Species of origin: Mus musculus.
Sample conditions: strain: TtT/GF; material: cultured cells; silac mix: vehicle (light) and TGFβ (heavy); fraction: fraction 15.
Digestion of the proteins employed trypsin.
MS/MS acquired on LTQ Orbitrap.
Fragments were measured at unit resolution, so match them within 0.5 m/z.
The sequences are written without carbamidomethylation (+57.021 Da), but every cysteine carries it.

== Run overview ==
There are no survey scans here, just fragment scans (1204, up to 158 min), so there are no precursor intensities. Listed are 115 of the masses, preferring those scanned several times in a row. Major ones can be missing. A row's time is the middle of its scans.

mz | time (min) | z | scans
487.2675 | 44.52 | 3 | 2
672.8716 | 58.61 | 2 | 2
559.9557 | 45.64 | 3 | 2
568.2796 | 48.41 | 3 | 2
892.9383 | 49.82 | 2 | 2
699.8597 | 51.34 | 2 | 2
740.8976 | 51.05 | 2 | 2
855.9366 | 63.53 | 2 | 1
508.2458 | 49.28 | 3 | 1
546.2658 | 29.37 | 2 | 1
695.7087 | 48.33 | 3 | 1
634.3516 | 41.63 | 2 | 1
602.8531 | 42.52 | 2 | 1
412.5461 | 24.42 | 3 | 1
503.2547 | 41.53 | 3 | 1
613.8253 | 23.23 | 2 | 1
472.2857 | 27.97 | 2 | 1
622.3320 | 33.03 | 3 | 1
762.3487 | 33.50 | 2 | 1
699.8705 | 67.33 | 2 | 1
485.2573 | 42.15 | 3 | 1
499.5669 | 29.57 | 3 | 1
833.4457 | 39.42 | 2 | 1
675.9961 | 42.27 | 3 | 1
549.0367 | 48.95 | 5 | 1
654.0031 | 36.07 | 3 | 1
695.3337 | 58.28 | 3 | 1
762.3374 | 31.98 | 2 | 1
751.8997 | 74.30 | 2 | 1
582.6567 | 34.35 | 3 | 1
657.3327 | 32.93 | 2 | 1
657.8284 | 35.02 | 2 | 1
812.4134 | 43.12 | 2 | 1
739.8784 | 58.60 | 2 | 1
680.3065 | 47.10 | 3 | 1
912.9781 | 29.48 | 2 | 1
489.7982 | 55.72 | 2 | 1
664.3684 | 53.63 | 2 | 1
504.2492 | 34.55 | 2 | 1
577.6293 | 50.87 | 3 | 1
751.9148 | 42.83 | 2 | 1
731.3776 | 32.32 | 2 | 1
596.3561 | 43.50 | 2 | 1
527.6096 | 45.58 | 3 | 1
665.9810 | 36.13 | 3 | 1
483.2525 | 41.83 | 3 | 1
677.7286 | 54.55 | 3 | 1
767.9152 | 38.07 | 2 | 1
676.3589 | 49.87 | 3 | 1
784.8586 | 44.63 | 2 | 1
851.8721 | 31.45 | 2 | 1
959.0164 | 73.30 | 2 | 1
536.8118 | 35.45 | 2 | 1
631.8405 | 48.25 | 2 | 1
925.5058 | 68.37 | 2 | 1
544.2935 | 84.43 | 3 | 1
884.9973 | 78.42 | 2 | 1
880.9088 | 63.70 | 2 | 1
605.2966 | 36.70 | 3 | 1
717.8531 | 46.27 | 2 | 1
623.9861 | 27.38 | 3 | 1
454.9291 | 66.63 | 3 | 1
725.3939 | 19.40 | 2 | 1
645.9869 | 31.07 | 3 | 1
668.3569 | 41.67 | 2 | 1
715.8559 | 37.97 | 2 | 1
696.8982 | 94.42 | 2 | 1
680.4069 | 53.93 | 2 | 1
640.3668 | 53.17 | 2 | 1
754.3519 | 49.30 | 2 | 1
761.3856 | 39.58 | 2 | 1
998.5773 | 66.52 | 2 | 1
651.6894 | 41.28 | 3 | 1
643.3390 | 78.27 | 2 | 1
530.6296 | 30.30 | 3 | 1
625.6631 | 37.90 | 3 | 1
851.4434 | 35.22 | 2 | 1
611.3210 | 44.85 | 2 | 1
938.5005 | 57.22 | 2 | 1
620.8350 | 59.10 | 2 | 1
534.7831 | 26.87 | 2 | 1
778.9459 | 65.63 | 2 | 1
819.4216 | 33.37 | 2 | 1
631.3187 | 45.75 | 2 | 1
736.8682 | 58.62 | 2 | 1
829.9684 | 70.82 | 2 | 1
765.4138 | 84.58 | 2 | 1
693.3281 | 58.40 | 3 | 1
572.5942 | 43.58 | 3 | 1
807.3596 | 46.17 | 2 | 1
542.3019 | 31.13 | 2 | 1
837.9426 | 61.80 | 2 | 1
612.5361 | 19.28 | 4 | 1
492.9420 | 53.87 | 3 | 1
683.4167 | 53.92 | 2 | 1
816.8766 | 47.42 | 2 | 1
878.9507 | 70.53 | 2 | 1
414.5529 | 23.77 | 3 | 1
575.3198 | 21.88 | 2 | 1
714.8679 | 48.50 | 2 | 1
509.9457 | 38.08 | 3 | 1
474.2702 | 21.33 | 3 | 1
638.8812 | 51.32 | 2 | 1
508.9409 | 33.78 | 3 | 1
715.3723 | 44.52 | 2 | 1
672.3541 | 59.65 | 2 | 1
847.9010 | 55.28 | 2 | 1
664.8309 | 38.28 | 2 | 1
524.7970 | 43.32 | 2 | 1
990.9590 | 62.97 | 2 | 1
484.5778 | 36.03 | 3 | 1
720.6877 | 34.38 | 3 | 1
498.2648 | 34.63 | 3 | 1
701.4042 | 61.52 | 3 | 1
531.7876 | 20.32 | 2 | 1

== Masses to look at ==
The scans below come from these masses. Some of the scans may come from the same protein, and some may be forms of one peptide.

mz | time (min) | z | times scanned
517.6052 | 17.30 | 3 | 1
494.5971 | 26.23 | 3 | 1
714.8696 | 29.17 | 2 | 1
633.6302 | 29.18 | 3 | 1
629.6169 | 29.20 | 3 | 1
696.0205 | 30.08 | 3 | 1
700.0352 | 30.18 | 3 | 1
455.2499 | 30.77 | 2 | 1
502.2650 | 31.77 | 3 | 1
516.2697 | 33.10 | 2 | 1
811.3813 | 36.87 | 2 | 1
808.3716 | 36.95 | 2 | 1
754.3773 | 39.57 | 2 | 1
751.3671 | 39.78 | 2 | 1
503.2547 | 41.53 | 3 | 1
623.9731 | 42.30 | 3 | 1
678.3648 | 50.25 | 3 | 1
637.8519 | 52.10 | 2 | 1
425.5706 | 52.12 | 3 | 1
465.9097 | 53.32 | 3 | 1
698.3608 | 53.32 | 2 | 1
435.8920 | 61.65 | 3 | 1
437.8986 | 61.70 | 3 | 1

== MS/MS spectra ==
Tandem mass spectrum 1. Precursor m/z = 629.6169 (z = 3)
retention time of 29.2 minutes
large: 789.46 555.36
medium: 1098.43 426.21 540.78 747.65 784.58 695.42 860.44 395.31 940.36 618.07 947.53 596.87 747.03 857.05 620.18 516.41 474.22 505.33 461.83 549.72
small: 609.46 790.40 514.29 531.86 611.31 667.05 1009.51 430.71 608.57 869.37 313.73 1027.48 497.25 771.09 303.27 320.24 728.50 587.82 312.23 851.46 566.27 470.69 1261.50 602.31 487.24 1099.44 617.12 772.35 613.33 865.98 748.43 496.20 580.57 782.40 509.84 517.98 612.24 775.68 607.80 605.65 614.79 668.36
Best match: YRPYDSSASAYAENHR [99%]
Protein: Protein transport protein Sec16A (Sec16a, E9QAT4)
Peak identities: [(303.27, "b2-NH3"), (312.23, "y2"), (313.73, "y5++"), (320.24, "b2"), (395.31, "y6++"), (426.21, "y3"), (430.71, "y7++ or y12-H2O+++"), (461.83, "b8-H2O++"), (470.69, "b8++"), (474.22, "y8++"), (505.33, "b9-H2O++"), (509.84, "y9++"), (514.29, "b9++"), (540.78, "b10-H2O++"), (549.72, "b10++"), (555.36, "y4"), (587.82, "y11-H2O++"), (596.87, "y11++"), (667.05, "b12++"), (695.42, "b5"), (772.35, "y6-NH3"), (782.40, "b6"), (784.58, "y14++"), (789.46, "y6"), (790.40, "y6 M+1"), (851.46, "b7-H2O"), (857.05, "b15++"), (860.44, "y7"), (869.37, "b7"), (940.36, "b8"), (947.53, "y8"), (1009.51, "b9-H2O"), (1027.48, "b9"), (1098.43, "b10"), (1099.44, "b10 M+1"), (1261.50, "b11")]

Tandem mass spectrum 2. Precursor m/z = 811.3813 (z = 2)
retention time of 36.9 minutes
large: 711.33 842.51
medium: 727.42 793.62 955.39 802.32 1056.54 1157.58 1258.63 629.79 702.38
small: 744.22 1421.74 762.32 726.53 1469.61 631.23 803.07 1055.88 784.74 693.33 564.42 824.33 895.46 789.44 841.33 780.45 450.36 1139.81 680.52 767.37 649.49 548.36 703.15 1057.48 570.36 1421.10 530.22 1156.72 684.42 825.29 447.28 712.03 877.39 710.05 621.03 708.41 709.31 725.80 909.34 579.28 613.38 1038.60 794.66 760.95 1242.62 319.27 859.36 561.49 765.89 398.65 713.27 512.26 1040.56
Best match: TVYTTTLDYNCHK[Label:13C(6)] [99%]
Protein: Refilin-B (Rflnb, Q5SVD0)
Peak identities: [(447.28, "b4-H2O"), (450.36, "y3"), (548.36, "b5-H2O"), (564.42, "y4"), (579.28, "y9++"), (629.79, "y10++"), (649.49, "b6-H2O"), (702.38, "y11-H2O++"), (711.33, "y11++"), (726.53, "b12-H2O++"), (727.42, "y5"), (760.95, "y12++"), (762.32, "b7-H2O"), (780.45, "b7"), (802.32, "precursor-H2O++"), (824.33, "y6-H2O"), (842.51, "y6"), (877.39, "b8-H2O"), (895.46, "b8"), (955.39, "y7"), (1038.60, "y8-H2O"), (1040.56, "b9-H2O"), (1056.54, "y8"), (1057.48, "y8 M+1"), (1157.58, "y9"), (1258.63, "y10"), (1421.74, "y11"), (1469.61, "b12")]

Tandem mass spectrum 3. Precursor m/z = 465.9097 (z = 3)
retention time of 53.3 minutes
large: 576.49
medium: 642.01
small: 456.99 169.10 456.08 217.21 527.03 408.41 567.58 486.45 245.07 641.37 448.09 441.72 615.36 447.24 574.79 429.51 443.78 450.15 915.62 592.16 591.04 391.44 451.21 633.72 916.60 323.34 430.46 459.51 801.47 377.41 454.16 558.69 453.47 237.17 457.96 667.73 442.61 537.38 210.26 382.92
Best match: LMVHNWEYLGK[Label:13C(6)] [99%]
Protein: V-type proton ATPase subunit H (Atp6v1h, Q8BVE3)
Peak identities: [(217.21, "a2"), (245.07, "b2"), (456.08, "b7++"), (486.45, "y4"), (527.03, "y8++"), (576.49, "y9++"), (615.36, "y5"), (642.01, "y10++"), (915.62, "y7"), (916.60, "y7 M+1")]

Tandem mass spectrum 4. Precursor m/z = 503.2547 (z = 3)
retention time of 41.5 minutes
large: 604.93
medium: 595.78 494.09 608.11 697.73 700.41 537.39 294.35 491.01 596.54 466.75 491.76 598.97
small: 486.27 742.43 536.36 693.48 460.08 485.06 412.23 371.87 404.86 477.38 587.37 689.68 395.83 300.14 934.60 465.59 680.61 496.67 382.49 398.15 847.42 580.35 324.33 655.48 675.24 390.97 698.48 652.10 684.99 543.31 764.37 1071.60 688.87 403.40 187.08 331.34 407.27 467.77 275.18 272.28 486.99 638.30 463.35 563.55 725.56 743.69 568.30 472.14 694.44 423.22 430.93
Best match: IWHHSFYNELR[Label:13C(6)] [99%]
Protein: Actin, aortic smooth muscle (Acta2, P62737) (or a close relative)
Peak identities: [(272.28, "a2"), (294.35, "y2"), (300.14, "b2"), (331.34, "b5++"), (395.83, "b6-H2O++"), (404.86, "b6++"), (423.22, "y3"), (477.38, "b7-H2O++"), (486.27, "b7++"), (536.36, "y8++"), (537.39, "y4"), (543.31, "b8++"), (595.78, "y9-H2O++"), (598.97, "b9-H2O++"), (604.93, "y9++"), (608.11, "b9++"), (697.73, "y10++"), (700.41, "y5"), (847.42, "y6"), (934.60, "y7"), (1071.60, "y8")]

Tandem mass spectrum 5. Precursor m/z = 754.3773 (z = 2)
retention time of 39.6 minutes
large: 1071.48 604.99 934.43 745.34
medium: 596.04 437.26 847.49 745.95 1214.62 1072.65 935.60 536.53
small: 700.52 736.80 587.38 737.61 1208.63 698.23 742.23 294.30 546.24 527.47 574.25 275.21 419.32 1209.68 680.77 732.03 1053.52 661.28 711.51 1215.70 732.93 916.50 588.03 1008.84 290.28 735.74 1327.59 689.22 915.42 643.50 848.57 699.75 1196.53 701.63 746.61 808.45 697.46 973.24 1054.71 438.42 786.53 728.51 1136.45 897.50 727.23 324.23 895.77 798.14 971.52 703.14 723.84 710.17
Same neutral mass as scan 4, at another charge, but 2 min earlier. Recurring here: that scan's y2, y5, y6, y7, y8, y8++ and y9++.
Best match: IWHHSFYNELR[Label:13C(6)] [99%]
Protein: Actin, aortic smooth muscle (Acta2, P62737) (or a close relative)
Peak identities: [(294.30, "y2"), (419.32, "b3-H2O"), (437.26, "b3"), (438.42, "b3 M+1"), (527.47, "y8-H2O++"), (536.53, "y8++"), (546.24, "a4"), (574.25, "b4"), (596.04, "y9-H2O++"), (604.99, "y9++"), (661.28, "b5"), (698.23, "y10++"), (700.52, "y5"), (701.63, "y5 M+1"), (745.34, "precursor-H2O++"), (808.45, "b6"), (847.49, "y6"), (848.57, "y6 M+1"), (916.50, "y7-H2O"), (934.43, "y7"), (935.60, "y7 M+1"), (971.52, "b7"), (1053.52, "y8-H2O"), (1054.71, "y8-H2O M+1"), (1071.48, "y8"), (1072.65, "y8 M+1"), (1196.53, "b9-H2O"), (1208.63, "y9"), (1209.68, "y9 M+1"), (1214.62, "b9"), (1215.70, "b9 M+1"), (1327.59, "b10")]

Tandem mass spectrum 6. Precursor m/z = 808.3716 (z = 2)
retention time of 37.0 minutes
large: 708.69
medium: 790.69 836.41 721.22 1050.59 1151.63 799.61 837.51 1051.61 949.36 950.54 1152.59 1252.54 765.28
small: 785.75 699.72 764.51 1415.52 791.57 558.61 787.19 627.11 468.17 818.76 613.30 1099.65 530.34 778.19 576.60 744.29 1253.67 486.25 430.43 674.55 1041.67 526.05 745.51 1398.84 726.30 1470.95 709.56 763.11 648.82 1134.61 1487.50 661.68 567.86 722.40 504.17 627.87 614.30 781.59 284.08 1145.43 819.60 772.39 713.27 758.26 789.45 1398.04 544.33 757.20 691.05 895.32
Relative to scan 2, this peptide measures about 6.02 Da lighter. Shared peaks include that scan's b8. Moved by the same mass: that scan's y5 to 721.22, y6 to 836.41, y7 to 949.36, y8 to 1050.59, y9 to 1151.63.
Best match: TVYTTTLDYNCHK [99%]
Protein: Refilin-B (Rflnb, Q5SVD0)
Peak identities: [(284.08, "y2"), (526.05, "y8++"), (627.11, "y10++"), (708.69, "y11++"), (721.22, "y5"), (722.40, "y5 M+1"), (799.61, "precursor-H2O++"), (836.41, "y6"), (837.51, "y6 M+1"), (895.32, "b8"), (949.36, "y7"), (1050.59, "y8"), (1051.61, "y8 M+1"), (1134.61, "y9-NH3"), (1151.63, "y9"), (1152.59, "y9 M+1"), (1252.54, "y10"), (1253.67, "y10 M+1"), (1415.52, "y11")]

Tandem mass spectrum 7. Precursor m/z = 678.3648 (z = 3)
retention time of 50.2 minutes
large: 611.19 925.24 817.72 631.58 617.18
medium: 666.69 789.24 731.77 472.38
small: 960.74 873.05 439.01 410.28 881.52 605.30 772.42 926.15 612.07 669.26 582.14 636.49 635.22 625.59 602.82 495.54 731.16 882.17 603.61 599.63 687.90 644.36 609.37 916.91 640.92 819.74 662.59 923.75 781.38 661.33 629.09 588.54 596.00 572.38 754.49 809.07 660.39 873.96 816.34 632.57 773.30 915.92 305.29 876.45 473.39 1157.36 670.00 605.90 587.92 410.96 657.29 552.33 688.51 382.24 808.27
Best match: LASQGDSIGSQLGPIHPPPR[Label:13C(6)] [99%]
Protein: Far upstream element-binding protein 2 (Khsrp, Q3U0V1)
Peak identities: [(382.24, "b4-H2O"), (410.28, "y7++"), (439.01, "y8++"), (472.38, "y4"), (473.39, "y4 M+1"), (572.38, "b6"), (602.82, "y11++"), (609.37, "y5"), (611.19, "y18-H2O+++"), (617.18, "y18+++"), (631.58, "y12++"), (687.90, "y13++"), (731.77, "y14++"), (772.42, "b8"), (773.30, "b8 M+1"), (781.38, "b16++"), (789.24, "y15++"), (817.72, "y16++"), (876.45, "y8"), (881.52, "y17++"), (925.24, "y18++"), (960.74, "y19++")]

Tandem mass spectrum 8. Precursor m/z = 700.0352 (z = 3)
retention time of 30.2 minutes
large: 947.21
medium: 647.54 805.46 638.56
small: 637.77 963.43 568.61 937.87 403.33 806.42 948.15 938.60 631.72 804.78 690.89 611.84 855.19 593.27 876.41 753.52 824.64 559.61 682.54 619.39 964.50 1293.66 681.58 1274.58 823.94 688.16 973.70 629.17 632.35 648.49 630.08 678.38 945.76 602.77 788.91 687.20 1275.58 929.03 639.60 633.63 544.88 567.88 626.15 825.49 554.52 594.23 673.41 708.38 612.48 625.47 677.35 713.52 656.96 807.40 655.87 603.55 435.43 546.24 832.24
Best match: AK[Label:13C(6)]PSPEHAPTISAPDASGPQK[Label:13C(6)] [99%]
Protein: Peroxisomal biogenesis factor 19 (Pex19, Q8VCI5)
Peak identities: [(403.33, "y8++"), (593.27, "y6"), (594.23, "y6 M+1"), (611.84, "b12++"), (631.72, "y19+++"), (637.77, "y13++"), (647.54, "b13++"), (805.46, "y8"), (855.19, "y17++"), (876.41, "y9"), (947.21, "y19++"), (963.43, "y10"), (1274.58, "y13"), (1275.58, "y13 M+1"), (1293.66, "b13")]

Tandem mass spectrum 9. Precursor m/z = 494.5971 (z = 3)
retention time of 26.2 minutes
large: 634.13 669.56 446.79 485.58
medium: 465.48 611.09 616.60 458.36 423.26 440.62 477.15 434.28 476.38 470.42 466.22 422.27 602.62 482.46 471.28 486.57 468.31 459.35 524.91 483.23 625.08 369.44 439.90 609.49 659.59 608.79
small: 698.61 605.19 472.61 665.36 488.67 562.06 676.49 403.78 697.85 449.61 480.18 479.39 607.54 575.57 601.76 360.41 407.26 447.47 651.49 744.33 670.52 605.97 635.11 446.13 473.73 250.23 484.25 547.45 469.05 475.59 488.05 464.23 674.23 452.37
Best match: SGAGSHATHELPAIK[Label:13C(6)] [99%]
Protein: Unconventional prefoldin RPB5 interactor (Uri1, Q3TLD5)
Peak identities: [(403.78, "b9++"), (407.26, "y7++"), (434.28, "y4"), (446.79, "y13+++"), (468.31, "b10++"), (524.91, "b11++"), (547.45, "y5"), (562.06, "y10++"), (608.79, "b13++"), (634.13, "y12++"), (665.36, "b14++"), (669.56, "y13++"), (676.49, "y6"), (697.85, "y14++")]

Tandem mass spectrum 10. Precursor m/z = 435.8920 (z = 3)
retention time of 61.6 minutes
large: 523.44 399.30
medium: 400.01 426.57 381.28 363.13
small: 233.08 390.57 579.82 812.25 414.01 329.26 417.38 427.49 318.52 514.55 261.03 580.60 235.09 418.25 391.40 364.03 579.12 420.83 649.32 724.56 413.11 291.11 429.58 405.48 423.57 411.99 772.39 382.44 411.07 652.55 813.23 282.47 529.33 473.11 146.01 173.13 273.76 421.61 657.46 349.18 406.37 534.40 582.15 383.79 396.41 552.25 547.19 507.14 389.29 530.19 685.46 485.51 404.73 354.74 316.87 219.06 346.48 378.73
Best match: FLCLDYIPHK [99%]
Protein: Caspase-8 (Casp8, O89110)
Peak identities: [(233.08, "a2"), (261.03, "b2"), (329.26, "y5++"), (363.13, "y3-H2O"), (381.28, "y3"), (382.44, "y3 M+1"), (514.55, "y8-H2O++ or y8-NH3++"), (523.44, "y8++"), (579.82, "y9++"), (649.32, "b5"), (772.39, "y6"), (812.25, "b6"), (813.23, "b6 M+1")]

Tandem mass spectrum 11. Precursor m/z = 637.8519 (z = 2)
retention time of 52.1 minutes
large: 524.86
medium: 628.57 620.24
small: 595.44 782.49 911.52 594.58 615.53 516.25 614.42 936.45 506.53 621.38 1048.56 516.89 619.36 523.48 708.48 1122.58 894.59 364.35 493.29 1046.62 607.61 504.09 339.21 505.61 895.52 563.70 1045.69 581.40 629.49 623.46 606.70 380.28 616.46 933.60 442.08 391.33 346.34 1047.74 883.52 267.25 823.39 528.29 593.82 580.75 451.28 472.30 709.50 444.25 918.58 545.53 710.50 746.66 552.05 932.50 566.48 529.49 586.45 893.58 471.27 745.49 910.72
Best match: LIHEGCLLWK[Label:13C(6)] [99%]
Protein: Rho guanine nucleotide exchange factor 2 (Arhgef2, Q60875)
Peak identities: [(339.21, "y2"), (346.34, "b3-H2O"), (364.35, "b3"), (493.29, "b4"), (516.25, "y8-H2O++ or y8-NH3++"), (524.86, "y8++"), (581.40, "y9++"), (628.57, "precursor-H2O++"), (708.48, "y5-NH3"), (709.50, "y5-NH3 M+1"), (782.49, "y6"), (823.39, "b7"), (893.58, "y7-H2O"), (911.52, "y7"), (918.58, "b8-H2O"), (936.45, "b8"), (1048.56, "y8"), (1122.58, "b9")]

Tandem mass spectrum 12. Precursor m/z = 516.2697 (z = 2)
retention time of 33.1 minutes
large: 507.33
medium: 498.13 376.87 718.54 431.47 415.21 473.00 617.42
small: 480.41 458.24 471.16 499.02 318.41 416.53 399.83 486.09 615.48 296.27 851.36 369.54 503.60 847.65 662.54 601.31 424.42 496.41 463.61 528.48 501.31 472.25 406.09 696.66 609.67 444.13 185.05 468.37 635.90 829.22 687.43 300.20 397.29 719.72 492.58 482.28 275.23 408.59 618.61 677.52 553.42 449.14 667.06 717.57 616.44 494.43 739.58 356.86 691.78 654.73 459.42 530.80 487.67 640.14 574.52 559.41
Best match: SPETWIHR[Label:13C(6)] [99%]
Protein: Protein prenyltransferase alpha subunit repeat containing 1 (Ptar1, A0A494B9V8)
Peak identities: [(185.05, "b2"), (296.27, "b3-H2O"), (318.41, "y2"), (397.29, "b4-H2O"), (415.21, "b4"), (431.47, "y3"), (473.00, "y7++"), (507.33, "precursor-H2O++"), (601.31, "b5"), (617.42, "y4"), (618.61, "y4 M+1"), (718.54, "y5"), (719.72, "y5 M+1"), (847.65, "y6"), (851.36, "b7")]

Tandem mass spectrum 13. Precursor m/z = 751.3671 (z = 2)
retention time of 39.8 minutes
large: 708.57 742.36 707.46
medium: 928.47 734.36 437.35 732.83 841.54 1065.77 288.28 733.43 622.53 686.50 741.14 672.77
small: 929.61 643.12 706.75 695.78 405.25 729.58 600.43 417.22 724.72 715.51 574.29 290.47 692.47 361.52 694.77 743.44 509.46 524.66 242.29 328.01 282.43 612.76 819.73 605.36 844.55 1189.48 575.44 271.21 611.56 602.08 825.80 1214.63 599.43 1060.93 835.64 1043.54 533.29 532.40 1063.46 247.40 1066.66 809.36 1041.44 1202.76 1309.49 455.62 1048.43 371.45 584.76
Relative to scan 5, this peptide measures about 6.02 Da lighter. The peaks in common include scan 5's b3, b4 and b9. Moved by the same mass, divided by the ion's charge: scan 5's y2 to 288.28, y6 to 841.54, y7 to 928.47, y8 to 1065.77, y8++ to 533.29.
Best match: IWHHSFYNELR [99%]
Protein: Actin, aortic smooth muscle (Acta2, P62737) (or a close relative)
Peak identities: [(271.21, "y2-NH3"), (282.43, "b2-H2O"), (288.28, "y2"), (417.22, "y3"), (437.35, "b3"), (533.29, "y8++"), (574.29, "b4"), (602.08, "y9++"), (742.36, "precursor-H2O++"), (841.54, "y6"), (928.47, "y7"), (929.61, "y7 M+1"), (1048.43, "y8-NH3"), (1065.77, "y8"), (1066.66, "y8 M+1"), (1202.76, "y9"), (1214.63, "b9")]

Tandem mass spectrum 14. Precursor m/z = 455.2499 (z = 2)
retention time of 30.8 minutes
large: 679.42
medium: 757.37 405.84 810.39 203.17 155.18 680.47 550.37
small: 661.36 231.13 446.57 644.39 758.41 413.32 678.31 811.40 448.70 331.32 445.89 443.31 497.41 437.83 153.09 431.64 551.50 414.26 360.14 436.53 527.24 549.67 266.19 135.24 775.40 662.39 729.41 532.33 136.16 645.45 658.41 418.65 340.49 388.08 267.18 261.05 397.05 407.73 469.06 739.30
Best match: VMEHFIK[Label:13C(6)] [99%]
Protein: Endoplasmic reticulum chaperone BiP (Hspa5, P20029)
Peak identities: [(153.09, "y1"), (203.17, "a2"), (231.13, "b2"), (360.14, "b3"), (405.84, "y6++"), (413.32, "y3"), (414.26, "y3 M+1"), (550.37, "y4"), (551.50, "y4 M+1"), (644.39, "b5"), (645.45, "b5 M+1"), (661.36, "y5-H2O"), (679.42, "y5"), (680.47, "y5 M+1"), (757.37, "b6"), (758.41, "b6 M+1"), (810.39, "y6"), (811.40, "y6 M+1")]

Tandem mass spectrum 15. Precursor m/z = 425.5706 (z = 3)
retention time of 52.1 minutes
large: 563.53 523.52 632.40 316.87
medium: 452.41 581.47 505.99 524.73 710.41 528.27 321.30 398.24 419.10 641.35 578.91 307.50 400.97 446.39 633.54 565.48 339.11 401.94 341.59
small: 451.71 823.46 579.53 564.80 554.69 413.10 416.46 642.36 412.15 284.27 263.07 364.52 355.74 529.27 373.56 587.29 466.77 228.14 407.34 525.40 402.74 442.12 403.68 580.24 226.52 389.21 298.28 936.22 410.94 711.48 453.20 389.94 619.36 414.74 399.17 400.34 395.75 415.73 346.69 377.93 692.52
Best match: LIHEGCLLWK[Label:13C(6)] [99%]
Protein: Rho guanine nucleotide exchange factor 2 (Arhgef2, Q60875)
Peak identities: [(321.30, "y2-H2O"), (346.69, "b6-H2O++"), (355.74, "b6++"), (412.15, "b7++"), (452.41, "y3"), (565.48, "y4"), (581.47, "y9++"), (710.41, "b6"), (711.48, "b6 M+1"), (823.46, "b7")]

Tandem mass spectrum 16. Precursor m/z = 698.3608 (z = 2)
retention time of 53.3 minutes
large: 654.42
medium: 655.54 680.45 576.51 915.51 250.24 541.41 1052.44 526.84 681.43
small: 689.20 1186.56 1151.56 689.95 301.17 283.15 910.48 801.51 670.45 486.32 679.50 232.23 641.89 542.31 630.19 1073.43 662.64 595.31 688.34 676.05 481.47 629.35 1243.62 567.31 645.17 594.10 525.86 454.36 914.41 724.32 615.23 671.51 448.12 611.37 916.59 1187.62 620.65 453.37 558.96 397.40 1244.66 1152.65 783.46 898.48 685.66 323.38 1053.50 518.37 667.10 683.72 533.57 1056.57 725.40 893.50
Same neutral mass as scan 3, at another charge and at about the same time. Recurring here: scan 3's y4, y7, y8++, y9++ and y10++.
Best match: LMVHNWEYLGK[Label:13C(6)] [99%]
Protein: V-type proton ATPase subunit H (Atp6v1h, Q8BVE3)
Peak identities: [(323.38, "y3"), (453.37, "a4"), (486.32, "y4"), (526.84, "y8++"), (576.51, "y9++"), (595.31, "b5"), (641.89, "y10++"), (689.20, "precursor-H2O++"), (783.46, "y6-H2O"), (801.51, "y6"), (893.50, "b7-NH3"), (898.48, "y7-NH3"), (910.48, "b7"), (915.51, "y7"), (916.59, "y7 M+1"), (1052.44, "y8"), (1053.50, "y8 M+1"), (1056.57, "b8-NH3"), (1073.43, "b8"), (1151.56, "y9"), (1152.65, "y9 M+1"), (1186.56, "b9"), (1187.62, "b9 M+1"), (1243.62, "b10"), (1244.66, "b10 M+1")]

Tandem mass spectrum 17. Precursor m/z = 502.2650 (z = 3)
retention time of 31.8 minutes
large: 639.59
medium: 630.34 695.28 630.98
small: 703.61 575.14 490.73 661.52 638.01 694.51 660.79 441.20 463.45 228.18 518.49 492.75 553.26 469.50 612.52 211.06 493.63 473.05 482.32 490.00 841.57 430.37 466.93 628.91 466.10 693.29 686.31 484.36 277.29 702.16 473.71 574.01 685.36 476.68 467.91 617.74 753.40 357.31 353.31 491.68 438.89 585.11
Best match: VQELGHGCSALVTK[Label:13C(6)] [98%]
Protein: Talin-1 (Tln1, P26039)
Peak identities: [(211.06, "b2-NH3"), (228.18, "b2"), (441.20, "b8++"), (469.50, "y13+++"), (490.00, "y9++"), (518.49, "y10++"), (575.14, "y11++"), (630.34, "y12-H2O++"), (639.59, "y12++"), (694.51, "y13-H2O++"), (703.61, "y13++"), (841.57, "y8")]

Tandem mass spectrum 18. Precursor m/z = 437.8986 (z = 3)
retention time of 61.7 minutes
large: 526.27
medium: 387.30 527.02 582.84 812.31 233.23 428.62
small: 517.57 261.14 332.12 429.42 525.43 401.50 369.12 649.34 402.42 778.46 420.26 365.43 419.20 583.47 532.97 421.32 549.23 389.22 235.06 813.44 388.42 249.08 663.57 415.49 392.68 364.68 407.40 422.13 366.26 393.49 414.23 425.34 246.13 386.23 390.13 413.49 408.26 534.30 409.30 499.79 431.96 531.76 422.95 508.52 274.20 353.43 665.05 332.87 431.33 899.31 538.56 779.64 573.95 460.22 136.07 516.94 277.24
Against scan 10, the neutral mass is about 6.02 Da heavier. The peaks in common include scan 10's b2, b5 and b6. Shifted by that mass, divided by the ion's charge: that scan's y3 to 387.30, y5++ to 332.12, y6 to 778.46, y8++ to 526.27, y9++ to 582.84.
Best match: FLCLDYIPHK[Label:13C(6)] [99%]
Protein: Caspase-8 (Casp8, O89110)
Peak identities: [(136.07, "immonium Y"), (233.23, "a2"), (261.14, "b2"), (332.12, "y5++"), (387.30, "y3"), (388.42, "y3 M+1"), (517.57, "y8-H2O++"), (526.27, "y8++"), (534.30, "b4"), (582.84, "y9++"), (649.34, "b5"), (663.57, "y5"), (778.46, "y6"), (779.64, "y6 M+1"), (812.31, "b6"), (813.44, "b6 M+1")]

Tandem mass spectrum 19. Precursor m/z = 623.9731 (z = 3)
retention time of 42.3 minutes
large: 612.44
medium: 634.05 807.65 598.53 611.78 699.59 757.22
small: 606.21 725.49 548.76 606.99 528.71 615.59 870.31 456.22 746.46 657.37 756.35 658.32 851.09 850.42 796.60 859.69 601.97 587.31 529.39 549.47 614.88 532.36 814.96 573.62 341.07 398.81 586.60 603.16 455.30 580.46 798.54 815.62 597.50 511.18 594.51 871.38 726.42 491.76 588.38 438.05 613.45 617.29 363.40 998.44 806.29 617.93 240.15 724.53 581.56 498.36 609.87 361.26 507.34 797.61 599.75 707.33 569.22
Best match: QQTDMAVNWAGGLHHAK[Label:13C(6)] [99%]
Protein: Histone deacetylase 2 (Hdac2, P70288)
Peak identities: [(398.81, "y8++"), (455.30, "b4-H2O"), (528.71, "b9-H2O++"), (548.76, "y10++"), (587.31, "b5-NH3"), (598.53, "y11++"), (601.97, "b11++"), (634.05, "y12++"), (657.37, "b6-H2O"), (699.59, "y13++"), (725.49, "y7"), (726.42, "y7 M+1"), (757.22, "y14++"), (796.60, "y8"), (797.61, "y8 M+1"), (807.65, "y15++"), (859.69, "b16++")]

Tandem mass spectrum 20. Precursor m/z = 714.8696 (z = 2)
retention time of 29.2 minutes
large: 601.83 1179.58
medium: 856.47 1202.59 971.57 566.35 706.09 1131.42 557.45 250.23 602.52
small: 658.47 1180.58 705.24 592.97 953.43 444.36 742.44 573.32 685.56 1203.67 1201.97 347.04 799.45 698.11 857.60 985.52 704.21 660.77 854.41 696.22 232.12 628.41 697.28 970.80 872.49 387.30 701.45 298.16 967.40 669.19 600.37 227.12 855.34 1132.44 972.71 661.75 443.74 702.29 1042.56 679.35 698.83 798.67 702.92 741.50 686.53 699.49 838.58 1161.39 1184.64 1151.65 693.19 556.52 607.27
Best match: IIACDGGGGALGHPK[Label:13C(6)] [99%]
Protein: NADH dehydrogenase [ubiquinone] iron-sulfur protein 6, mitochondrial (Ndufs6, P52503)
Peak identities: [(227.12, "b2"), (232.12, "y2-H2O"), (250.23, "y2"), (298.16, "b3"), (387.30, "y3"), (444.36, "y4"), (557.45, "y5"), (566.35, "y12++"), (573.32, "b5"), (592.97, "y13-H2O++"), (601.83, "y13++"), (628.41, "y6"), (658.47, "y14++"), (685.56, "y7"), (686.53, "y7 M+1"), (706.09, "precursor-H2O++"), (742.44, "y8"), (799.45, "y9"), (854.41, "b10-H2O"), (855.34, "b10-H2O M+1"), (856.47, "y10"), (857.60, "y10 M+1"), (872.49, "b10"), (953.43, "y11-H2O"), (967.40, "b11-H2O"), (971.57, "y11"), (972.71, "y11 M+1"), (985.52, "b11"), (1042.56, "b12"), (1131.42, "y12"), (1132.44, "y12 M+1"), (1151.65, "a13"), (1179.58, "b13"), (1180.58, "b13 M+1"), (1184.64, "y13-H2O"), (1202.59, "y13"), (1203.67, "y13 M+1")]

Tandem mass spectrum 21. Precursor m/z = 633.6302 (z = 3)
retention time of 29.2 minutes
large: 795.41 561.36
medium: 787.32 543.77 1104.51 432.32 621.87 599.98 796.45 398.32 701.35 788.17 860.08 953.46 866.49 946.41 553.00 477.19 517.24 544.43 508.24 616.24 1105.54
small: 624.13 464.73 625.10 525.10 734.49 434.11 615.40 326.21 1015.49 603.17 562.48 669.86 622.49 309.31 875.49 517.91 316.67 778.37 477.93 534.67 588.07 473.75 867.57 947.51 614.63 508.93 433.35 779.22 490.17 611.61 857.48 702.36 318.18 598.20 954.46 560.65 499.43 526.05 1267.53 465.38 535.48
Best match: YR[Label:13C(6)]PYDSSASAYAENHR[Label:13C(6)] [99%]
Protein: Protein transport protein Sec16A (Sec16a, E9QAT4)
Peak identities: [(316.67, "y5++"), (318.18, "y2"), (326.21, "b2"), (398.32, "y6++"), (432.32, "y3"), (433.35, "y3 M+1"), (464.73, "b8-H2O++"), (473.75, "b8++"), (477.19, "y8++"), (508.24, "b9-H2O++"), (517.24, "b9++"), (543.77, "b10-H2O++"), (553.00, "b10++"), (561.36, "y4"), (562.48, "y4 M+1"), (599.98, "y11++"), (669.86, "b12++"), (701.35, "b5"), (702.36, "b5 M+1"), (734.49, "b13++"), (778.37, "y6-NH3 or y14-H2O++"), (787.32, "y14++"), (795.41, "y6"), (796.45, "y6 M+1"), (857.48, "b7-H2O"), (860.08, "b15++"), (866.49, "y7"), (867.57, "y7 M+1"), (875.49, "b7"), (946.41, "b8"), (947.51, "b8 M+1"), (953.46, "y8"), (954.46, "y8 M+1"), (1015.49, "b9-H2O"), (1104.51, "b10"), (1105.54, "b10 M+1"), (1267.53, "b11")]

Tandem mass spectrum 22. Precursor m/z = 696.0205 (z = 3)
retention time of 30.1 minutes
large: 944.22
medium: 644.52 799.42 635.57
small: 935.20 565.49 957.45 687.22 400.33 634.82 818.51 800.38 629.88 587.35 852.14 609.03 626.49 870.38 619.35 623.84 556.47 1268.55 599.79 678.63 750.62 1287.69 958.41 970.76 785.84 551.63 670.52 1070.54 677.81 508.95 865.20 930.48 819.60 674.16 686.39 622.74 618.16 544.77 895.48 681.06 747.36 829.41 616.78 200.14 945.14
Best match: AKPSPEHAPTISAPDASGPQK [99%]
Protein: Peroxisomal biogenesis factor 19 (Pex19, Q8VCI5)
Peak identities: [(400.33, "y8++"), (556.47, "b11-H2O++"), (565.49, "b11++"), (587.35, "y6"), (609.03, "b12++"), (629.88, "y19+++"), (634.82, "y13++"), (635.57, "b13-H2O++"), (644.52, "b13++"), (799.42, "y8"), (818.51, "b8"), (819.60, "b8 M+1"), (852.14, "y17++"), (870.38, "y9"), (935.20, "y19-H2O++"), (944.22, "y19++"), (957.45, "y10"), (958.41, "y10 M+1"), (1070.54, "y11"), (1268.55, "y13"), (1287.69, "b13")]

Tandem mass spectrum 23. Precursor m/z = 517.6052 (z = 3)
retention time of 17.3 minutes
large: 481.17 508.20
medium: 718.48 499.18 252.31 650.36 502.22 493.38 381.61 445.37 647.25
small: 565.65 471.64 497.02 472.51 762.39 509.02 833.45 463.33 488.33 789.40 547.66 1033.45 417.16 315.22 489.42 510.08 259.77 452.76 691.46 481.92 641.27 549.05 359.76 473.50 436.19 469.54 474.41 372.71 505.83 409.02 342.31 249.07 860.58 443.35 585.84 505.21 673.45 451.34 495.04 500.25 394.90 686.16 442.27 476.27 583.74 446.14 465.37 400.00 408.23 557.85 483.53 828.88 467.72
Best match: R[Label:13C(6)]PASVSSAAAEHEAR[Label:13C(6)] [99%]
Protein: Interferon regulatory factor 2-binding protein 2 (Irf2bp2, E9Q1P8)
Peak identities: [(252.31, "y2"), (381.61, "b8++"), (417.16, "b9++"), (452.76, "b10++"), (499.18, "b5-H2O"), (508.20, "b11-H2O++"), (585.84, "b12++"), (647.25, "y5"), (650.36, "b13++"), (691.46, "b7"), (718.48, "y6"), (762.39, "b8"), (789.40, "y7"), (833.45, "b9"), (860.58, "y8"), (1033.45, "b11")]

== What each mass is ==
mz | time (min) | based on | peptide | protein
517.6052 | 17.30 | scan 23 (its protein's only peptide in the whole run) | R[Label:13C(6)]PASVSSAAAEHEAR[Label:13C(6)] | Irf2bp2 (rests on one peptide)
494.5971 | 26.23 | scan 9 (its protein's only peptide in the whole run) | SGAGSHATHELPAIK[Label:13C(6)] | Uri1 (rests on one peptide)
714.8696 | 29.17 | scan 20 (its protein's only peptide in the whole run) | IIACDGGGGALGHPK[Label:13C(6)] | Ndufs6 (rests on one peptide)
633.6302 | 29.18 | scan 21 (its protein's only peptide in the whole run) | YR[Label:13C(6)]PYDSSASAYAENHR[Label:13C(6)] | Sec16a (rests on one peptide)
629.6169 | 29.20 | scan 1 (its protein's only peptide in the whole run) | YRPYDSSASAYAENHR | Sec16a (rests on one peptide)
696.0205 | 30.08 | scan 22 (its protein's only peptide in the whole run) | AKPSPEHAPTISAPDASGPQK | Pex19 (rests on one peptide)
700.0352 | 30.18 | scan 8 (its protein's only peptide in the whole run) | AK[Label:13C(6)]PSPEHAPTISAPDASGPQK[Label:13C(6)] | Pex19 (rests on one peptide)
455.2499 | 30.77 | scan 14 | VMEHFIK[Label:13C(6)] | Hspa5
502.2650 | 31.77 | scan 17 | VQELGHGCSALVTK[Label:13C(6)] | Tln1
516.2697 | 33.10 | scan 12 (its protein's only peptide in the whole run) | SPETWIHR[Label:13C(6)] | Ptar1 (rests on one peptide)
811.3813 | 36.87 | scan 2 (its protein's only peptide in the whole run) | TVYTTTLDYNCHK[Label:13C(6)] | Rflnb (rests on one peptide)
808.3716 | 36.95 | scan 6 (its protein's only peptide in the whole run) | TVYTTTLDYNCHK | Rflnb (rests on one peptide)
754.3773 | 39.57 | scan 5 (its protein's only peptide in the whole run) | IWHHSFYNELR[Label:13C(6)] | Acta2 (or a close relative) (rests on one peptide)
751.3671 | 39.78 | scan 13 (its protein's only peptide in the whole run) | IWHHSFYNELR | Acta2 (or a close relative) (rests on one peptide)
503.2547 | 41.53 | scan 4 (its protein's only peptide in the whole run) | IWHHSFYNELR[Label:13C(6)] | Acta2 (or a close relative) (rests on one peptide)
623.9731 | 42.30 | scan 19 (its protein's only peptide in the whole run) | QQTDMAVNWAGGLHHAK[Label:13C(6)] | Hdac2 (rests on one peptide)
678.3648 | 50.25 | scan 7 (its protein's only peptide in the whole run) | LASQGDSIGSQLGPIHPPPR[Label:13C(6)] | Khsrp (rests on one peptide)
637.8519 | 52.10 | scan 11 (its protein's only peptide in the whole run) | LIHEGCLLWK[Label:13C(6)] | Arhgef2 (rests on one peptide)
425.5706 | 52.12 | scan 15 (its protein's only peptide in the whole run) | LIHEGCLLWK[Label:13C(6)] | Arhgef2 (rests on one peptide)
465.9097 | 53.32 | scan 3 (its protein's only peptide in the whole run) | LMVHNWEYLGK[Label:13C(6)] | Atp6v1h (rests on one peptide)
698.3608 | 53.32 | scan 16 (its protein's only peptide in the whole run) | LMVHNWEYLGK[Label:13C(6)] | Atp6v1h (rests on one peptide)
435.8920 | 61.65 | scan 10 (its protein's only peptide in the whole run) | FLCLDYIPHK | Casp8 (rests on one peptide)
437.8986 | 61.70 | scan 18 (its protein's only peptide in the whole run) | FLCLDYIPHK[Label:13C(6)] | Casp8 (rests on one peptide)